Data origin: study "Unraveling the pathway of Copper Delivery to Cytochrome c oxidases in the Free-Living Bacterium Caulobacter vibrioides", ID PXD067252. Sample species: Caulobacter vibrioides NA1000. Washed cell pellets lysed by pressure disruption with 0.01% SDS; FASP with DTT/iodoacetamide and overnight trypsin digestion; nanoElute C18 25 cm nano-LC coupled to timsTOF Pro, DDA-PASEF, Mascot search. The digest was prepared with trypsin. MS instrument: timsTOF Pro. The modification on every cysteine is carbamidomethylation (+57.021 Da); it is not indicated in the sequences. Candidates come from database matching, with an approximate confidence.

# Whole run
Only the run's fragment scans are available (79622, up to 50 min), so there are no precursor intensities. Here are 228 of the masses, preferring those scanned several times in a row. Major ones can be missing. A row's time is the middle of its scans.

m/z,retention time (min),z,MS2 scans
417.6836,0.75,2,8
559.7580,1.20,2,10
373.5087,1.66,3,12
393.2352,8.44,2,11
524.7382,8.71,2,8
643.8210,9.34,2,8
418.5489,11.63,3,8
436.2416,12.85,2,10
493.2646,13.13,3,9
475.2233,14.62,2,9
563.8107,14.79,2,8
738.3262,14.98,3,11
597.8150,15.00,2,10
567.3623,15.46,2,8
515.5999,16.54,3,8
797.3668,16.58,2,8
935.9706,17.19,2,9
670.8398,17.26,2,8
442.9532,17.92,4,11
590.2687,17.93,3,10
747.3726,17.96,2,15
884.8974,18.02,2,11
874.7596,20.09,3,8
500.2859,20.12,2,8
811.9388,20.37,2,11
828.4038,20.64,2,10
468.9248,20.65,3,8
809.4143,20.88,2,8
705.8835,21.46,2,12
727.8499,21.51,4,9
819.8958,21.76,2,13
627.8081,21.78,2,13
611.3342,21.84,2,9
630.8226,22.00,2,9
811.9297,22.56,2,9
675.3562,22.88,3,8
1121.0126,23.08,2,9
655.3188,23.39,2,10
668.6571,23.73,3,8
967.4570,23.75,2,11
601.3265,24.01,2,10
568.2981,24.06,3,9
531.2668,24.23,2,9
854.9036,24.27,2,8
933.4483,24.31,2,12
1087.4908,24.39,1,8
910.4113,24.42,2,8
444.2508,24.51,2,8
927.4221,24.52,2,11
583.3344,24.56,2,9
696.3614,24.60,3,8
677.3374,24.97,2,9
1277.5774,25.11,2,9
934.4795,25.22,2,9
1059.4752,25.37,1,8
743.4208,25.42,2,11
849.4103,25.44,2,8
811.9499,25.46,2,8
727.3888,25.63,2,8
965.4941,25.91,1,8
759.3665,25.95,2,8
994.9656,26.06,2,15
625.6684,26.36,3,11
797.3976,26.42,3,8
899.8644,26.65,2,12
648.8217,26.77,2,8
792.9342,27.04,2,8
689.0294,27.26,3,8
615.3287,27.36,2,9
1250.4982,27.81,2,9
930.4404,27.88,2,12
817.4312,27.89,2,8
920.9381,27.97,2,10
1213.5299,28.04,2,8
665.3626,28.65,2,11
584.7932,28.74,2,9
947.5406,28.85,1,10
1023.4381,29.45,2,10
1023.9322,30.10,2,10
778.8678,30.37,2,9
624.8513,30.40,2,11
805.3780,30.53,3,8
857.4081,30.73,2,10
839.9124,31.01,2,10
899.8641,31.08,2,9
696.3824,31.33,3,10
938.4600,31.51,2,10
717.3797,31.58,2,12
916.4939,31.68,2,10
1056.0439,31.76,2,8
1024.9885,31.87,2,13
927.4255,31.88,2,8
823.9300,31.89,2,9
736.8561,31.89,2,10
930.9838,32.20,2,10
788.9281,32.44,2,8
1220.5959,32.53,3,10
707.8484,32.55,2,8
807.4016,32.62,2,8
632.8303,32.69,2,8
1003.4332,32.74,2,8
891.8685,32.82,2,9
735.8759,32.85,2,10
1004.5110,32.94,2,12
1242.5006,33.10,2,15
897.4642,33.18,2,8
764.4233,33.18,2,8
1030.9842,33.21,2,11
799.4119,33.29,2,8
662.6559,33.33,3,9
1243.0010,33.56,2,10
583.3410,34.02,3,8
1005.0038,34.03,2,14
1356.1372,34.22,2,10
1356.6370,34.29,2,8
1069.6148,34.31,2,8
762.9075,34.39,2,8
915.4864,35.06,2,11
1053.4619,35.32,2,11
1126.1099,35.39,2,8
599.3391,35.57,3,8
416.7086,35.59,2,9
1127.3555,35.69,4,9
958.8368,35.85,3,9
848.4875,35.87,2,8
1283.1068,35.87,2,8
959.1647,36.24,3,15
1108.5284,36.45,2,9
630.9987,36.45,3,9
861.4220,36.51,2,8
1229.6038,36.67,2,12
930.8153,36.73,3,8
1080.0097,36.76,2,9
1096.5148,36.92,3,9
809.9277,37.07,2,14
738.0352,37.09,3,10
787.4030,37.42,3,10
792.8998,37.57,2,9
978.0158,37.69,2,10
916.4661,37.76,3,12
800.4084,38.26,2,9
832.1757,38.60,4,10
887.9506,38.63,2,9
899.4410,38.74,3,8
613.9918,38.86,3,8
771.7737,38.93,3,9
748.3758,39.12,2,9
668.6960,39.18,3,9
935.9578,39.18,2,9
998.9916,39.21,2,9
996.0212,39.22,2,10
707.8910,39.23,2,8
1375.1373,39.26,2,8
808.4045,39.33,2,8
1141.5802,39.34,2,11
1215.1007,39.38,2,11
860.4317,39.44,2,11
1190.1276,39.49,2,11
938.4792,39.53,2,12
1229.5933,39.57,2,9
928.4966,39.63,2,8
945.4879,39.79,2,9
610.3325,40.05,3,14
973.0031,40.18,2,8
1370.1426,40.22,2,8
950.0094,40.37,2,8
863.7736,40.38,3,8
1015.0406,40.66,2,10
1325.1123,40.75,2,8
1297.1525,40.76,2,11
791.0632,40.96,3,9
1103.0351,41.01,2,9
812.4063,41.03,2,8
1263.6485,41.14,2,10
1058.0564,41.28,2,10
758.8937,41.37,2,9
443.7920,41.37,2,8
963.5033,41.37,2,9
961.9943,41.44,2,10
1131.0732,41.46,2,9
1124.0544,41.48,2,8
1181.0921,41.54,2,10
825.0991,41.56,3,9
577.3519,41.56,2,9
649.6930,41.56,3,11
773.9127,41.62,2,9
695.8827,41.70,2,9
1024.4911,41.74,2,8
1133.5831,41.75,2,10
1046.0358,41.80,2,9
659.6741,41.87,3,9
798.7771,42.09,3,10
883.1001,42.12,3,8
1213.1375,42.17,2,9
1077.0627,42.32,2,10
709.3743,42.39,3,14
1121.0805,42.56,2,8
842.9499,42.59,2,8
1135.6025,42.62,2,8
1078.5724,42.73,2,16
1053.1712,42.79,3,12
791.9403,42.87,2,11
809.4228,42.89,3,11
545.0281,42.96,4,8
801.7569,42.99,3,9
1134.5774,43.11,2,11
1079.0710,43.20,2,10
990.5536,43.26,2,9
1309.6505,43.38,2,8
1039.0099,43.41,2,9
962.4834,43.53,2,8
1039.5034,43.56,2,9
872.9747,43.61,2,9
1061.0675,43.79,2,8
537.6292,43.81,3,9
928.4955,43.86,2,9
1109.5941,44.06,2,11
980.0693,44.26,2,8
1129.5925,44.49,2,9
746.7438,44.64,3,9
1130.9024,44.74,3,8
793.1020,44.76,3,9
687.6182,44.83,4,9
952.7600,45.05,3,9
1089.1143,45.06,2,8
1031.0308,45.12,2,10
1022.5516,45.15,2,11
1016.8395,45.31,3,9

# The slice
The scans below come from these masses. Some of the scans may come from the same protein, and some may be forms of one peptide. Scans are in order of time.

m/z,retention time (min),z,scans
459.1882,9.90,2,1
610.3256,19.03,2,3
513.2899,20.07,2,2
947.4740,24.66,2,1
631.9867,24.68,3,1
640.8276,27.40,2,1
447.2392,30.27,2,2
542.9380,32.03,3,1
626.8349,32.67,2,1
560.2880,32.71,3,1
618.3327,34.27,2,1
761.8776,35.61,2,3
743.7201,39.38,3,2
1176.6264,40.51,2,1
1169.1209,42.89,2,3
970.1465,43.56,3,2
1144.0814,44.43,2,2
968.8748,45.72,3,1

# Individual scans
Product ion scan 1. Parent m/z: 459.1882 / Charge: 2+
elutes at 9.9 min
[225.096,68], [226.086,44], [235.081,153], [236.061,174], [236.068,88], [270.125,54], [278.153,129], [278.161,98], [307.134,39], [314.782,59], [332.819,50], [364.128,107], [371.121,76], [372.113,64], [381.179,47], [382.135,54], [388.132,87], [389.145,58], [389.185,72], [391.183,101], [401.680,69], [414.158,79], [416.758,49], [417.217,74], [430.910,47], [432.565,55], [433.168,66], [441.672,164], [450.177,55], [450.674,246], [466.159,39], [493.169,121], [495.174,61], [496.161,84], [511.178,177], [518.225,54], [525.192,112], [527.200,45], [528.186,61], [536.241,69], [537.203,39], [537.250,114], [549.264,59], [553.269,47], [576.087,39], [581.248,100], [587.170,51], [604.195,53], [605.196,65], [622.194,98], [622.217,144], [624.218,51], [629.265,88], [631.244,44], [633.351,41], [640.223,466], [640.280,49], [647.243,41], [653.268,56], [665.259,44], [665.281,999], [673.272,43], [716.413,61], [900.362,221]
Ions assigned: -
Call: unknown

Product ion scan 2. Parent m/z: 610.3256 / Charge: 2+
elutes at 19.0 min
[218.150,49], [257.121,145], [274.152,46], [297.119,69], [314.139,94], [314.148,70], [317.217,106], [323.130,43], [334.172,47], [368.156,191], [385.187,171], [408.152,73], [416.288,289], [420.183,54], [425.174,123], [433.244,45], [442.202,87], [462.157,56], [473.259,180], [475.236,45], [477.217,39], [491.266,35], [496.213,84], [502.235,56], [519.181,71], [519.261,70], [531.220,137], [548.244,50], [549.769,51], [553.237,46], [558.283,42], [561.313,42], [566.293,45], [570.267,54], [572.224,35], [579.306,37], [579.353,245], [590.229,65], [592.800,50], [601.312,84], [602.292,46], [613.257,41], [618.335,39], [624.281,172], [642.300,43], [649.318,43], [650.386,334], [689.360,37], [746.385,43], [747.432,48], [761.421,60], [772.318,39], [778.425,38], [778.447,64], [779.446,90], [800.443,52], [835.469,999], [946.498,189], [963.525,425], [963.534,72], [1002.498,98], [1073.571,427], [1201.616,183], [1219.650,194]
Ions assigned:
- y8+, 835.469
- y9+, 963.525
- y6+, 650.386
- y4+, 416.288
- y5+, 579.353
- p+, 1219.650
- b4-NH3+, 368.156
- y9-NH3+, 946.498
- b7-NH3+, 624.281
- b4+, 385.187
- b3+, 257.121
- b5-NH3+, 425.174
- y3+, 317.217
- b10+, 1002.498
- b5+, 442.202
- p-H2O++, 601.312
- internal GQQ, 314.148
- y7+, 778.447
- y7-NH3+, 761.421
- b6+, 570.267
- y2+, 218.150
- b6-NH3+, 553.237
- y11-NH3++, 566.293
- internal AYVV, 433.244
Call: AGQQGQAYVVAK - 99%
Protein: Parvulin-like PPIase (CCNA_01971, A0A0H3C975)

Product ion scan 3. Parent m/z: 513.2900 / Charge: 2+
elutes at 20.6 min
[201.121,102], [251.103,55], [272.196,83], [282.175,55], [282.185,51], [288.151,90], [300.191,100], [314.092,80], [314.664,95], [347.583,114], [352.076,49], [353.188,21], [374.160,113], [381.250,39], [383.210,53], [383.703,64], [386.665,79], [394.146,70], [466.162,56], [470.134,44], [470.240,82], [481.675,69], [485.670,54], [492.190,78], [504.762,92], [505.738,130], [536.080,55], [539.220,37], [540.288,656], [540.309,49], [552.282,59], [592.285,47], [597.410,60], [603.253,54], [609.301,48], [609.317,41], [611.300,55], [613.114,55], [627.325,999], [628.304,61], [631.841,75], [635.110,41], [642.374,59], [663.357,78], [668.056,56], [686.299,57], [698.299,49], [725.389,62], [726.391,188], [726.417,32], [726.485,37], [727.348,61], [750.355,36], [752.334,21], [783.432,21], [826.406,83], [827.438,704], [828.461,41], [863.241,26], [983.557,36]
Ions assigned:
- y7+, 627.325
- y9+, 827.438
- y6+, 540.288
- y8+, 726.391
- b3+, 300.191
- a3+, 272.196
- b3-H2O+, 282.185
- y7-H2O+, 609.317
- b4-H2O+, 381.250
Call: VVTVSPGGPGR - 90%
Protein: SalR-family ligand-binding transcriptional regulator (CCNA_01829, A0A0H3C973)

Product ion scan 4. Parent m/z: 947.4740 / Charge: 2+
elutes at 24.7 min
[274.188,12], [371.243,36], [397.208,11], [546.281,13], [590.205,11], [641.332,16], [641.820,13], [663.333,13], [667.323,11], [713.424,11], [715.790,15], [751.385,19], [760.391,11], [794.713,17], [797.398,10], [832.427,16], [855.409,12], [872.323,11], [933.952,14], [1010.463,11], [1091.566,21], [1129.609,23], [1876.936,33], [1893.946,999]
Ions assigned:
- p+, 1893.946
- y3+, 371.243
- y17++, 832.427
- y2+, 274.188
- b10+, 1010.463
- y7+, 713.424
Call: TEQISAGHADNGSAAIPVR - 90%
Protein: TonB-dependent receptor (CCNA_01189, A0A0H3C7B9)

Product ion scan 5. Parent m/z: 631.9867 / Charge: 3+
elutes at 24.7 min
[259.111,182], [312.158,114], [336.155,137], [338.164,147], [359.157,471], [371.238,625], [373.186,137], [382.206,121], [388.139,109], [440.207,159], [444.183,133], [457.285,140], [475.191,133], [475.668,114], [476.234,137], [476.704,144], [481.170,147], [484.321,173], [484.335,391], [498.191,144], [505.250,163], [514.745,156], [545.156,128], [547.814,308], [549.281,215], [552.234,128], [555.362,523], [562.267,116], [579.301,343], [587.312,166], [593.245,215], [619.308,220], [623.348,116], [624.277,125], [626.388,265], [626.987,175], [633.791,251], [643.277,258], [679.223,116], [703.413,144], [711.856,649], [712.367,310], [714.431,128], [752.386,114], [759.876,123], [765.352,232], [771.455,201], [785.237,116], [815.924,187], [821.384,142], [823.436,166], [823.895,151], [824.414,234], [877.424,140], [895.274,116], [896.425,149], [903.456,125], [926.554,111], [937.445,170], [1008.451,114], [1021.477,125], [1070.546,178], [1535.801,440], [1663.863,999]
Ions assigned:
- y17+, 1663.863
- y15++, 711.856
- y3+, 371.238
- y5+, 555.362
- b3+, 359.157
- y16+, 1535.801
- y6+, 626.388
- y11+, 1070.546
- y4+, 484.321
- y17-H2O++, 823.436
- b9-H2O+, 877.424
- y16-NH3++, 759.876
Call: TEQISAGHADNGSAAIPVR - 90%
Protein: TonB-dependent receptor (CCNA_01189, A0A0H3C7B9)

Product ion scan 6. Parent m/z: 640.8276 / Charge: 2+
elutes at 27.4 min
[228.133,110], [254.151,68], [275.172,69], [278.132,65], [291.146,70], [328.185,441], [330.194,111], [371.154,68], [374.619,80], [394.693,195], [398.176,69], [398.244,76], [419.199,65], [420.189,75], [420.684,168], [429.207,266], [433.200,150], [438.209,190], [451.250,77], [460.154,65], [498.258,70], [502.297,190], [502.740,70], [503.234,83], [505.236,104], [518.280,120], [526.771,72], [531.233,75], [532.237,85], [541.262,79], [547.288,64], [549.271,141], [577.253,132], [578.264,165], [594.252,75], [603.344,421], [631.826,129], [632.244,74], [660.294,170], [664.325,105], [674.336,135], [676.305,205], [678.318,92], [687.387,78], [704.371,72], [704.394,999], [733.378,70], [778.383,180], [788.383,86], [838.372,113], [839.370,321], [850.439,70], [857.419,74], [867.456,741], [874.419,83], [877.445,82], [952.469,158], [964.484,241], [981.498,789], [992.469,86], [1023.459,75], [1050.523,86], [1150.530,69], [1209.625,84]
Ions assigned:
- y7+, 704.394
- y9+, 981.498
- y8+, 867.456
- y6+, 603.344
- y9-NH3+, 964.484
- y5+, 502.297
- b6-H2O+, 660.294
- b5+, 577.253
- p-H2O++, 631.826
- internal IN, 228.133
- b6+, 678.318
- y11+, 1209.625
- y8-NH3+, 850.439
- y3+, 275.172
Call: ADINYTTNLAGK - 99%
Protein: TonB-dependent receptor (CCNA_01189, A0A0H3C7B9)

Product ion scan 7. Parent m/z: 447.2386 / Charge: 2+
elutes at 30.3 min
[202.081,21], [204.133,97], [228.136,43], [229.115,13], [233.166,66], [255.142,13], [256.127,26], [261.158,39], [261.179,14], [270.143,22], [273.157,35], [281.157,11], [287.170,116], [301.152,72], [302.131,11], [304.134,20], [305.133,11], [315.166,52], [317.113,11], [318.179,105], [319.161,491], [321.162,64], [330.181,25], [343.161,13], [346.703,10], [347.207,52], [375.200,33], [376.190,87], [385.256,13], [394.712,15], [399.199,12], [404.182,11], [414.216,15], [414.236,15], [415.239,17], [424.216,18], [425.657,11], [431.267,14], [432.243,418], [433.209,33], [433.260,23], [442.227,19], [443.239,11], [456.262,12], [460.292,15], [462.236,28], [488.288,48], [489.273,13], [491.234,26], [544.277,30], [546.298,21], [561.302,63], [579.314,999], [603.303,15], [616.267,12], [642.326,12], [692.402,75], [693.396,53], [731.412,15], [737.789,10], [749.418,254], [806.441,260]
Ions assigned:
- y5+, 579.314
- y3+, 319.161
- y4+, 432.243
- y8+, 806.441
- y7+, 749.418
- a4+, 287.170
- internal GLF, 318.179
- y2+, 204.133
- internal FID, 376.190
- y6+, 692.402
- y3-H2O+, 301.152
- internal LF-CO, 233.166
- y5-H2O+, 561.302
- b4+, 315.166
- internal GGL, 228.136
- internal LF, 261.158
- internal GGLF, 375.200
- internal FIDG, 433.209
- b5+, 462.236
- b3+, 202.081
- y8-H2O++, 394.712
- y4-H2O+, 414.236
- y7-H2O+, 731.412
- internal GLFI, 431.267
- internal LFID, 489.273
- y5-H2O++, 281.157
- y3-NH3+, 302.131
- y6++, 346.703
Call: SGGLFIDGK - 99%
Protein: N-succinylglutamate 5-semialdehyde dehydrogenase 2 (astD2, Q9A7W2)

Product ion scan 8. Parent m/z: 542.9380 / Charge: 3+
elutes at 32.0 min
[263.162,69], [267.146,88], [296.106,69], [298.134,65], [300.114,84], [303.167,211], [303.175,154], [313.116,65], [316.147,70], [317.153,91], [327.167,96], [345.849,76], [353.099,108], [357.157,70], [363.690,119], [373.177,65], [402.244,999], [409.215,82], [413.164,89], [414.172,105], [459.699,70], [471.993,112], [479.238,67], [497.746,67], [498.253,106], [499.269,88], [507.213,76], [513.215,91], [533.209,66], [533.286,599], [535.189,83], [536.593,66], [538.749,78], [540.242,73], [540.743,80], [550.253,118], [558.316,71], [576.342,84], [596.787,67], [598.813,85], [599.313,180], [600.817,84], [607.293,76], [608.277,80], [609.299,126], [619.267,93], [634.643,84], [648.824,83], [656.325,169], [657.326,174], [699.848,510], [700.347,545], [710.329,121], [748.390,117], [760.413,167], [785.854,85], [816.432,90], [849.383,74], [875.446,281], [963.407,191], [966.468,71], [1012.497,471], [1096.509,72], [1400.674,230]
Ions assigned:
- y4+, 402.244
- y5+, 533.286
- y13++ M+1, 700.347
- y13++, 699.848
- y9+, 1012.497
- y8+, 875.446
- b9-H2O+, 963.407
- y12++, 656.325
- y7+, 760.413
- y3+, 303.175
- b4-H2O+, 413.164
- y5++, 267.146
- y11++, 598.813
- b10-H2O++, 538.749
- b8-H2O+, 849.383
- b3+, 316.147
- y9-H2O++, 497.746
- b3-H2O+, 298.134
Call: EVSDLAHDNLMVAGR - 99%
Protein: TonB-dependent receptor (CCNA_01189, A0A0H3C7B9)

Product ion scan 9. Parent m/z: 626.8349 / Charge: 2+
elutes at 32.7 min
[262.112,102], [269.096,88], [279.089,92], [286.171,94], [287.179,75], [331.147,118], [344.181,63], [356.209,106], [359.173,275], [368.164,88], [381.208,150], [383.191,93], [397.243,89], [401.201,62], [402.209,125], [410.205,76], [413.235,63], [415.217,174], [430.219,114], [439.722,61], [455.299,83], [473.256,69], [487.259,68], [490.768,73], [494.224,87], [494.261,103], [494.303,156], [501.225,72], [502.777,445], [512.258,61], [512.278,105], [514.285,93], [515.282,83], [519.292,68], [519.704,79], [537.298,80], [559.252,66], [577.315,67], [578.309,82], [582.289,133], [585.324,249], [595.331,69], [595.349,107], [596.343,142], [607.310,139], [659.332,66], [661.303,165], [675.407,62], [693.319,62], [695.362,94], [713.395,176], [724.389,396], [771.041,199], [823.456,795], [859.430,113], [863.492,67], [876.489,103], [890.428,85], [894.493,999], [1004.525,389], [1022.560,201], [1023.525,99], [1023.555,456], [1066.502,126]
Ions assigned:
- y8+, 894.493
- y7+, 823.456
- y9-H2O++, 502.777
- y6+, 724.389
- y9-H2O+, 1004.525
- b3+, 359.173
- y9+, 1022.560
- internal ETLA, 415.217
- y4+, 494.303
- y3+, 381.208
- b4+, 430.219
- y5+, 595.349
- y8-H2O+, 876.489
- y5-NH3+, 578.309
- internal ETL, 344.181
- internal AVET, 401.201
- b5-NH3+, 512.258
Call: VMQAVETLAYK - 99%
Protein: SalR-family ligand-binding transcriptional regulator (CCNA_01829, A0A0H3C973)

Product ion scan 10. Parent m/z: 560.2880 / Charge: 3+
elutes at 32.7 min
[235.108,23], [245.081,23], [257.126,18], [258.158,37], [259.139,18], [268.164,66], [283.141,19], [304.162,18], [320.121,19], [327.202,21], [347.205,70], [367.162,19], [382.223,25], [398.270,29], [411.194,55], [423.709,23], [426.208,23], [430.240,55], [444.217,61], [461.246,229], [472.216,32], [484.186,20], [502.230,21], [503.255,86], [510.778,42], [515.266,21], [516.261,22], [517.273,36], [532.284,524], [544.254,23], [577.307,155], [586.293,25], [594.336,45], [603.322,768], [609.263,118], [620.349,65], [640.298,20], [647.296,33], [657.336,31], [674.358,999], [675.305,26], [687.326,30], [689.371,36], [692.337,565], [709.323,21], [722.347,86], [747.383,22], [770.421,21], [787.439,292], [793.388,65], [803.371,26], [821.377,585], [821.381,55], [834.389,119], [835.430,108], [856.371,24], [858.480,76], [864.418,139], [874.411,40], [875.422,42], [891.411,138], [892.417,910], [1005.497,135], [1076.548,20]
Ions assigned:
- y7+, 674.358
- b8+, 892.417
- y6+, 603.322
- b7+, 821.377
- b6+, 692.337
- y5+, 532.284
- y8+, 787.439
- y4+, 461.246
- b5+, 577.307
- a8+, 864.418
- b9+, 1005.497
- b9++, 503.255
- y9+, 858.480
- y3+, 347.205
- a7+, 793.388
- y4-NH3+, 444.217
- b7++, 411.194
- b4+, 430.240
- b8-H2O+ M+1, 875.422
- b8-H2O+, 874.411
- y2-H2O+, 258.158
- y7-NH3+, 657.336
- b7-H2O+, 803.371
- b6-NH3+, 675.305
- y6-NH3+, 586.293
- internal SF, 235.108
- y8-NH3+, 770.421
- internal ALAA, 327.202
- b10+, 1076.548
- internal AAN, 257.126
- y2-NH3+, 259.139
Call: RVSSFDEALAAANATR - 99%
Protein: N-succinylglutamate 5-semialdehyde dehydrogenase 2 (astD2, Q9A7W2)

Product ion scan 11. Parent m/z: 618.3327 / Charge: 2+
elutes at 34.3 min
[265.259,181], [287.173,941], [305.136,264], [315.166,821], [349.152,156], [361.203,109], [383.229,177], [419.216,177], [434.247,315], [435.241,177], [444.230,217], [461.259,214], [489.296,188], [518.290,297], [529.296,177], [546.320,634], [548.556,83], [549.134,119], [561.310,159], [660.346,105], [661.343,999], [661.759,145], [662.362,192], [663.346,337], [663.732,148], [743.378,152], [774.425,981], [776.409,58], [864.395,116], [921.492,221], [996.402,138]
Relative to scan 7, this peptide measures about 342.19 Da heavier. Recurring here: that scan's b4+. Shifted by that mass: that scan's y2+ to 546.320 (y4+ here), y3+ to 661.343 (y5+ here), y4+ to 774.425 (y6+ here), y5+ to 921.492 (y7+ here).
Ions assigned:
- y5+, 661.343
- y6+, 774.425
- a4+, 287.173
- b4+, 315.166
- y4+, 546.320
- y7+, 921.492
- b5-H2O+, 444.230
- y7++, 461.259
- y3+, 489.296
- y4-NH3+, 529.296
- y2+, 361.203
Call: SGGLFIDGKWR - 99%
Protein: N-succinylglutamate 5-semialdehyde dehydrogenase 2 (astD2, Q9A7W2)

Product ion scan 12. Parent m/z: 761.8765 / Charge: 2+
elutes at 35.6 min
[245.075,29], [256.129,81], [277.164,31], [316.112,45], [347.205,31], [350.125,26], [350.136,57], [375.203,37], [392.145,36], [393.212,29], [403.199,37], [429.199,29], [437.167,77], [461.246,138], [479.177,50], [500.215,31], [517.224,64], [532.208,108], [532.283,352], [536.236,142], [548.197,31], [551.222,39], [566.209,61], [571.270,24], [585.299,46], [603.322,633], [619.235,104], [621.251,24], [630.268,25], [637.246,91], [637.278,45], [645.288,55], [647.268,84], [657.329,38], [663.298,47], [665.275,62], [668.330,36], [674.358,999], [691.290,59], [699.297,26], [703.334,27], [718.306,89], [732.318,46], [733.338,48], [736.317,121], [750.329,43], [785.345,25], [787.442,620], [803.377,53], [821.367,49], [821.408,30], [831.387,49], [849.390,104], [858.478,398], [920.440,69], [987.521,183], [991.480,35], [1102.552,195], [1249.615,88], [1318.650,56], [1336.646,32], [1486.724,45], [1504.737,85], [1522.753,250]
Relative to scan 10, the neutral mass is about 156.10 Da lighter. Shared peaks include scan 10's y3+, y4+, y5+, y6+, y7+, y8+ and y9+. Moved by the same mass: scan 10's b6+ to 536.236 (b5+ here), b7+ to 665.275 (b6+ here), b8+ to 736.317 (b7+ here), b9+ to 849.390 (b8+ here), b10+ to 920.440 (b9+ here).
Ions assigned:
- y7+, 674.358
- y6+, 603.322
- y8+, 787.442
- y9+, 858.478
- y5+, 532.283
- p+, 1522.753
- y11+, 1102.552
- y10+, 987.521
- b5+, 536.236
- y4+, 461.246
- b7+, 736.317
- b8+, 849.390
- b7-H2O+, 718.306
- y12+, 1249.615
- b6-H2O+, 647.268
- b3-H2O+, 256.129
- internal SSFD, 437.167
- b9+, 920.440
- b6+, 665.275
- internal SFD, 350.136
- y13-H2O+, 1318.650
- internal SFDE, 479.177
- b8-H2O+, 831.387
- internal DEA, 316.112
- a6+, 637.278
- y7-NH3+, 657.329
- b4-H2O+, 403.199
- internal FDE, 392.145
- b10+, 991.480
- y13+, 1336.646
- y3+, 347.205
- a8+, 821.408
- internal DE, 245.075
- internal DEAL, 429.199
- y14-H2O++, 703.334
Call: VSSFDEALAAANATR - 99%
Protein: N-succinylglutamate 5-semialdehyde dehydrogenase 2 (astD2, Q9A7W2)

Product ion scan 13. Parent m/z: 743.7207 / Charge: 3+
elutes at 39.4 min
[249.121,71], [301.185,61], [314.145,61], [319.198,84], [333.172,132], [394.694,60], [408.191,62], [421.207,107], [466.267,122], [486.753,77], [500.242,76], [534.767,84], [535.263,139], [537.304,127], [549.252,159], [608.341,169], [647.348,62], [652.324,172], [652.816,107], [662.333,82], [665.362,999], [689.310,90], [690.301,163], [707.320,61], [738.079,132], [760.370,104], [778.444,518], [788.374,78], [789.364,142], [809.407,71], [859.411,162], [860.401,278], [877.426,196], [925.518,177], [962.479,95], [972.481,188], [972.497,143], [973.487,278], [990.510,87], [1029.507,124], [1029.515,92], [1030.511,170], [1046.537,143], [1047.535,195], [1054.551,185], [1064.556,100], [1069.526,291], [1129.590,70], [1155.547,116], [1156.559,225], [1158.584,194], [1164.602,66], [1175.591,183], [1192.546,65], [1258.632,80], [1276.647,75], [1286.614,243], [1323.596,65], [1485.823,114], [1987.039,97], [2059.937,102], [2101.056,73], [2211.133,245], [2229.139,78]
Ions assigned:
- y7+, 665.362
- y8+, 778.444
- b8-NH3+, 860.401
- b9-NH3+, 973.487
- b12-H2O+, 1286.614
- b8+, 877.426
- b10+, 1047.535
- y10+, 1054.551
- b11+, 1175.591
- y9+, 925.518
- b10-NH3+, 1030.511
- y6+, 608.341
- b6-NH3+, 690.301
- b8-H2O+, 859.411
- b9-H2O+, 972.497
- b7-NH3+, 789.364
- y5+, 537.304
- y4+, 466.267
- b12++, 652.816
- y19+, 1987.039
- b10-H2O+, 1029.515
- b6-H2O+, 689.310
- b9+, 990.510
- y3+, 319.198
- b7-H2O+, 788.374
- p+, 2229.139
- b9-H2O++, 486.753
- y20+, 2101.056
- internal FT, 249.121
- y11-H2O+, 1164.602
- y7-H2O+, 647.348
- y3-H2O+, 301.185
- b3+, 314.145
- b6+, 707.320
- b7-H2O++, 394.694
Call: QNAQQHVALGQEFLGAAFTAK - 99%
Protein: Parvulin-like PPIase (CCNA_01971, A0A0H3C975)

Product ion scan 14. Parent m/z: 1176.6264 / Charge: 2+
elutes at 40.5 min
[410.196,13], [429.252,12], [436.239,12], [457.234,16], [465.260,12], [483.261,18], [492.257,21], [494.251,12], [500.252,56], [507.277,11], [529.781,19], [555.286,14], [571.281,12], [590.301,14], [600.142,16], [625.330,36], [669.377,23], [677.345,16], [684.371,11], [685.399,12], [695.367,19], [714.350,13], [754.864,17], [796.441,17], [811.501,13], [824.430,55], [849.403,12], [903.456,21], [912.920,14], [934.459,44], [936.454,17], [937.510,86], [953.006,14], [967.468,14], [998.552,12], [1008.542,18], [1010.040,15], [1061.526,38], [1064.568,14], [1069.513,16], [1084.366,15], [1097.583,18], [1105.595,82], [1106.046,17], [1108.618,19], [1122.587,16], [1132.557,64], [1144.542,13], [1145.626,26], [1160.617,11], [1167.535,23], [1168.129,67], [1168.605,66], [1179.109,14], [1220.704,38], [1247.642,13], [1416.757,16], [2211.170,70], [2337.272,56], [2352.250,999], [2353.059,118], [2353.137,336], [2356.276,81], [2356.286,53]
Ions assigned:
- p+, 2352.250
- b10+, 937.510
- y22++, 1105.595
- p-NH3++, 1168.129
- y11+, 1132.557
- b9+, 824.430
- y10+, 1061.526
- b13+, 1220.704
- b7+, 625.330
- y4+, 492.257
- b11+, 1008.542
- y6+, 677.345
Call: AAPTANVAQIAVLAQGQAANGLM(ox)R - 90%
Protein: Parvulin-like PPIase (CCNA_01971, A0A0H3C975)

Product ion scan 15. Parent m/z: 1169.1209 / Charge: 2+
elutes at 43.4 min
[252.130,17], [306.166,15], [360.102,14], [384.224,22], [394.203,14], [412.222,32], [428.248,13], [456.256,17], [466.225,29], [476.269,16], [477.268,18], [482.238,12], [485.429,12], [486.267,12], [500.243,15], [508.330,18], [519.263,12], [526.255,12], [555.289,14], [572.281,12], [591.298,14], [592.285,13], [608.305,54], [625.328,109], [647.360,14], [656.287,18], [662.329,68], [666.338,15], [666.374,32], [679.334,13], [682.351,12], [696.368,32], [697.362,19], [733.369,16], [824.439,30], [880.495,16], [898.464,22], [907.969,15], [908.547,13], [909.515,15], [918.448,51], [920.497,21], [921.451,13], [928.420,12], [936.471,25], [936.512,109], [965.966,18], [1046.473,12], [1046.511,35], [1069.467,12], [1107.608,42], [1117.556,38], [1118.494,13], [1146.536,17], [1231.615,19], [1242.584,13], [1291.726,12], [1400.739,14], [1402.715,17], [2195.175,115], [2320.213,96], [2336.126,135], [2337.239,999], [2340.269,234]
Relative to scan 14, this peptide measures about 15.01 Da lighter. The peaks in common include scan 14's b7+ and b9+. Moved by the same mass: that scan's y6+ to 662.329, y10+ to 1046.511, y11+ to 1117.556.
Ions assigned:
- p+, 2337.239
- y22+, 2195.175
- b7+, 625.328
- y6+, 662.329
- b7-NH3+, 608.305
- y9+, 918.448
- b12+, 1107.608
- y11+, 1117.556
- y10+, 1046.511
- b8+, 696.368
- b5+, 412.222
- b9+, 824.439
- a5+, 384.224
- b10-NH3+, 920.497
- y4+, 476.269
- y7+, 733.369
- b5-H2O+, 394.203
- y14+, 1400.739
- y5+, 591.298
- b8-NH3+, 679.334
- b14+, 1291.726
- b6+, 526.255
Call: AAPTANVAQIAVLAQGQAAN(deam)GLMR - 98%
Protein: Parvulin-like PPIase (CCNA_01971, A0A0H3C975)

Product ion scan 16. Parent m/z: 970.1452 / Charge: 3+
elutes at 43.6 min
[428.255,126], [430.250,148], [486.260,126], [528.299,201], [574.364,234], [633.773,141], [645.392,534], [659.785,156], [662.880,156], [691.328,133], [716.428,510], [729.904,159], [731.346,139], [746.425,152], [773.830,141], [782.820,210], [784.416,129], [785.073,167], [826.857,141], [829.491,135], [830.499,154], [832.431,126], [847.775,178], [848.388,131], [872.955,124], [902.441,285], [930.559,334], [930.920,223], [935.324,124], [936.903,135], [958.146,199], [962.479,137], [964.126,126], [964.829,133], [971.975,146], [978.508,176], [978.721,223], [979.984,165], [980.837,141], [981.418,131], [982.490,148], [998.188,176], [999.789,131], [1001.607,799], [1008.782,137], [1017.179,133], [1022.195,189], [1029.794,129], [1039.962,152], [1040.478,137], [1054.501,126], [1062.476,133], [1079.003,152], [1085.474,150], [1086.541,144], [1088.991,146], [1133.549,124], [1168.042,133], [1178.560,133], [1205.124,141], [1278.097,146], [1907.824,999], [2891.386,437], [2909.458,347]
Ions assigned:
- b16+, 1907.824
- y11+, 1001.607
- y7+, 645.392
- y8+, 716.428
- y10+, 930.559
- y6+, 574.364
- y14-H2O++, 662.880
- b21++, 1168.042
- b17-NH3++, 981.418
- p-H2O+++, 964.126
Call: LDDHYDELTYSVDQNVATLAAGSAVIK - 60%; alternatively something else - 40%
Protein: TonB-dependent receptor (CCNA_01189, A0A0H3C7B9), if the peptide is right

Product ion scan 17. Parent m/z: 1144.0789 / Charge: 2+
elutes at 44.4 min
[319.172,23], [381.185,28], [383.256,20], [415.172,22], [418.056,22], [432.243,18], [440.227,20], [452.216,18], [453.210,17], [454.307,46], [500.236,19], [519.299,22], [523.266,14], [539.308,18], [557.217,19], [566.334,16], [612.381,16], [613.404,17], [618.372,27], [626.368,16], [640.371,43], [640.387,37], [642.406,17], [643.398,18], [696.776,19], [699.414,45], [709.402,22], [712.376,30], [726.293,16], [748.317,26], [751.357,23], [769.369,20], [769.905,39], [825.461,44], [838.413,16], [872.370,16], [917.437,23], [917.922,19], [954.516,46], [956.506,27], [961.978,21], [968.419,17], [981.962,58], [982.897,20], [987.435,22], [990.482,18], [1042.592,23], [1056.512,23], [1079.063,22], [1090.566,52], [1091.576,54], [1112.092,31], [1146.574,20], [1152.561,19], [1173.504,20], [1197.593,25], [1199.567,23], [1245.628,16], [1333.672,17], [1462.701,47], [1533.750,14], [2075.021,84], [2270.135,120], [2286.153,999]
Ions assigned:
- y19+, 2075.021
- y10+ M+1, 1091.576
- y10+, 1090.566
- y13+, 1462.701
- b5+, 454.307
- b9+, 954.516
- y7+, 699.414
- b8+, 825.461
- b6+, 640.387
- p-CH4SO++, 1112.092
- b11+, 1197.593
- y16++, 917.437
- y3+, 319.172
- y6+, 642.406
- y12+, 1333.672
- y14+, 1533.750
Call: LVIGAWNAENEPFM(ox)GPLISGR - 99%
Protein: N-succinylglutamate 5-semialdehyde dehydrogenase 2 (astD2, Q9A7W2)

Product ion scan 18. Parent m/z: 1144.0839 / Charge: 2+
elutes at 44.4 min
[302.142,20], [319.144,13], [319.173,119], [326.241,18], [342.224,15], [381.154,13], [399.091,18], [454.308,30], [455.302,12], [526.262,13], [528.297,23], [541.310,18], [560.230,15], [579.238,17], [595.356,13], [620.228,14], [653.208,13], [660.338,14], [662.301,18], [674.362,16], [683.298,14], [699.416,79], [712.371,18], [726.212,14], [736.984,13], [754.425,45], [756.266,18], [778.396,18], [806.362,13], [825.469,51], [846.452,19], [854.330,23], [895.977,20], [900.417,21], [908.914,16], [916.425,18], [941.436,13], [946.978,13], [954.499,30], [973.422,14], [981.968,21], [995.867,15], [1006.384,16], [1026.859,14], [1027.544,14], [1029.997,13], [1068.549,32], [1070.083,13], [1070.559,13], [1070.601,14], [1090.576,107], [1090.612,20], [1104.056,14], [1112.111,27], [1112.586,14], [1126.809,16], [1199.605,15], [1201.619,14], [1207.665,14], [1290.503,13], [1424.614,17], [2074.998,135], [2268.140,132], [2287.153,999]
The same precursor as scan 17 and at about the same time. Recurring here: that scan's b5+, b8+, b9+, y3+, y7+, y10+ and y19+.
Ions assigned:
- p+, 2287.153
- y19+, 2074.998
- y3+, 319.173
- y10+, 1090.576
- y7+, 699.416
- b8+, 825.469
- b7+, 754.425
- b10+, 1068.549
- b5+, 454.308
- b9+, 954.499
- y3-NH3+, 302.142
- y8+, 846.452
- b3+, 326.241
- y16-NH3++, 908.914
- y11-H2O+, 1201.619
Call: LVIGAWNAENEPFM(ox)GPLISGR - 99%
Protein: N-succinylglutamate 5-semialdehyde dehydrogenase 2 (astD2, Q9A7W2)

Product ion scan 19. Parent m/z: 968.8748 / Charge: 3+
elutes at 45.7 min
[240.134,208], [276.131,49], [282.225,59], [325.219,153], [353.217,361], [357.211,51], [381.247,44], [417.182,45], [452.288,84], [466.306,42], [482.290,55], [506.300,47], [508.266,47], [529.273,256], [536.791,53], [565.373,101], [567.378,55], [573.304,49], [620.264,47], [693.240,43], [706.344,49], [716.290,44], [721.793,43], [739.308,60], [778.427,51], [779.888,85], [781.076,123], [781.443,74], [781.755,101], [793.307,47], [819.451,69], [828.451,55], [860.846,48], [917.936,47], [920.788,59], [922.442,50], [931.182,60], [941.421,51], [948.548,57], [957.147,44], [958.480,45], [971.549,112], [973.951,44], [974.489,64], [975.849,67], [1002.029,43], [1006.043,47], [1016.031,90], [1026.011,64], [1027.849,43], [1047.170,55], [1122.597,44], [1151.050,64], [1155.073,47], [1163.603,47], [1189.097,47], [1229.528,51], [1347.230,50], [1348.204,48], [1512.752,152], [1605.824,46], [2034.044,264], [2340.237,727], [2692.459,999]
Ions assigned:
- y25+, 2692.459
- y21+, 2340.237
- internal PAAL, 353.217
- internal PAA, 240.134
- b6+, 565.373
- b5+, 452.288
- y26+++, 931.182
- internal EVK, 357.211
- y14+, 1605.824
- b4+, 381.247
Call: IVPAALPPLAEVKPQLTAVWFGQEMAK - 60%; alternatively something else - 40%
Protein: Parvulin-like PPIase (CCNA_01971, A0A0H3C975), if the peptide is right

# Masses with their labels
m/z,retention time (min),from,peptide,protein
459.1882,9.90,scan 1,unassigned,-
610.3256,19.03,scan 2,AGQQGQAYVVAK,Parvulin-like PPIase (A0A0H3C975)
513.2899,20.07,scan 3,VVTVSPGGPGR,SalR-family ligand-binding transcriptional regulator (A0A0H3C973)
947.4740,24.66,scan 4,TEQISAGHADNGSAAIPVR,TonB-dependent receptor (A0A0H3C7B9)
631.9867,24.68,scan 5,TEQISAGHADNGSAAIPVR,TonB-dependent receptor (A0A0H3C7B9)
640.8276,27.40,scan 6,ADINYTTNLAGK,TonB-dependent receptor (A0A0H3C7B9)
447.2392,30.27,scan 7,SGGLFIDGK,astD2
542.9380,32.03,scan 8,EVSDLAHDNLMVAGR,TonB-dependent receptor (A0A0H3C7B9)
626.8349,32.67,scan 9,VMQAVETLAYK,SalR-family ligand-binding transcriptional regulator (A0A0H3C973)
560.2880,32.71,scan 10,RVSSFDEALAAANATR,astD2
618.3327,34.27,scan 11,SGGLFIDGKWR,astD2
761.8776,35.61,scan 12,VSSFDEALAAANATR,astD2
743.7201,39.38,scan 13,QNAQQHVALGQEFLGAAFTAK,Parvulin-like PPIase (A0A0H3C975)
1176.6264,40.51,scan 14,AAPTANVAQIAVLAQGQAANGLM(ox)R,Parvulin-like PPIase (A0A0H3C975)
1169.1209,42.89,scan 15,AAPTANVAQIAVLAQGQAAN(deam)GLMR,Parvulin-like PPIase (A0A0H3C975)
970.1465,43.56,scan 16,LDDHYDELTYSVDQNVATLAAGSAVIK (uncertain),"TonB-dependent receptor (A0A0H3C7B9), if the peptide is right"
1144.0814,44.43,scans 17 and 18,LVIGAWNAENEPFM(ox)GPLISGR,astD2
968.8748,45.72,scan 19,IVPAALPPLAEVKPQLTAVWFGQEMAK (uncertain),"Parvulin-like PPIase (A0A0H3C975), if the peptide is right"

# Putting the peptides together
- Scans 2, 13, 14 and 15: 3 peptides of Parvulin-like PPIase (CCNA_01971, A0A0H3C975). These scans cover residues 538-558, 567-578 and 584-607 of its 654 residues. Scan 19 may belong here too.
- Scans 3 and 9: 2 peptides of SalR-family ligand-binding transcriptional regulator (CCNA_01829, A0A0H3C973). These scans cover residues 40-50 and 152-162 of its 348 residues.
- Scans 4, 5, 6 and 8: 3 peptides of TonB-dependent receptor (CCNA_01189, A0A0H3C7B9). These scans cover residues 443-457, 575-586 and 676-694 of its 966 residues. Scan 16 may belong here too.
- Scans 7, 10, 11, 12, 17 and 18: 5 peptides of N-succinylglutamate 5-semialdehyde dehydrogenase 2 (astD2, Q9A7W2). These scans cover residues 2-12, 307-327 and 384-399 of its 485 residues.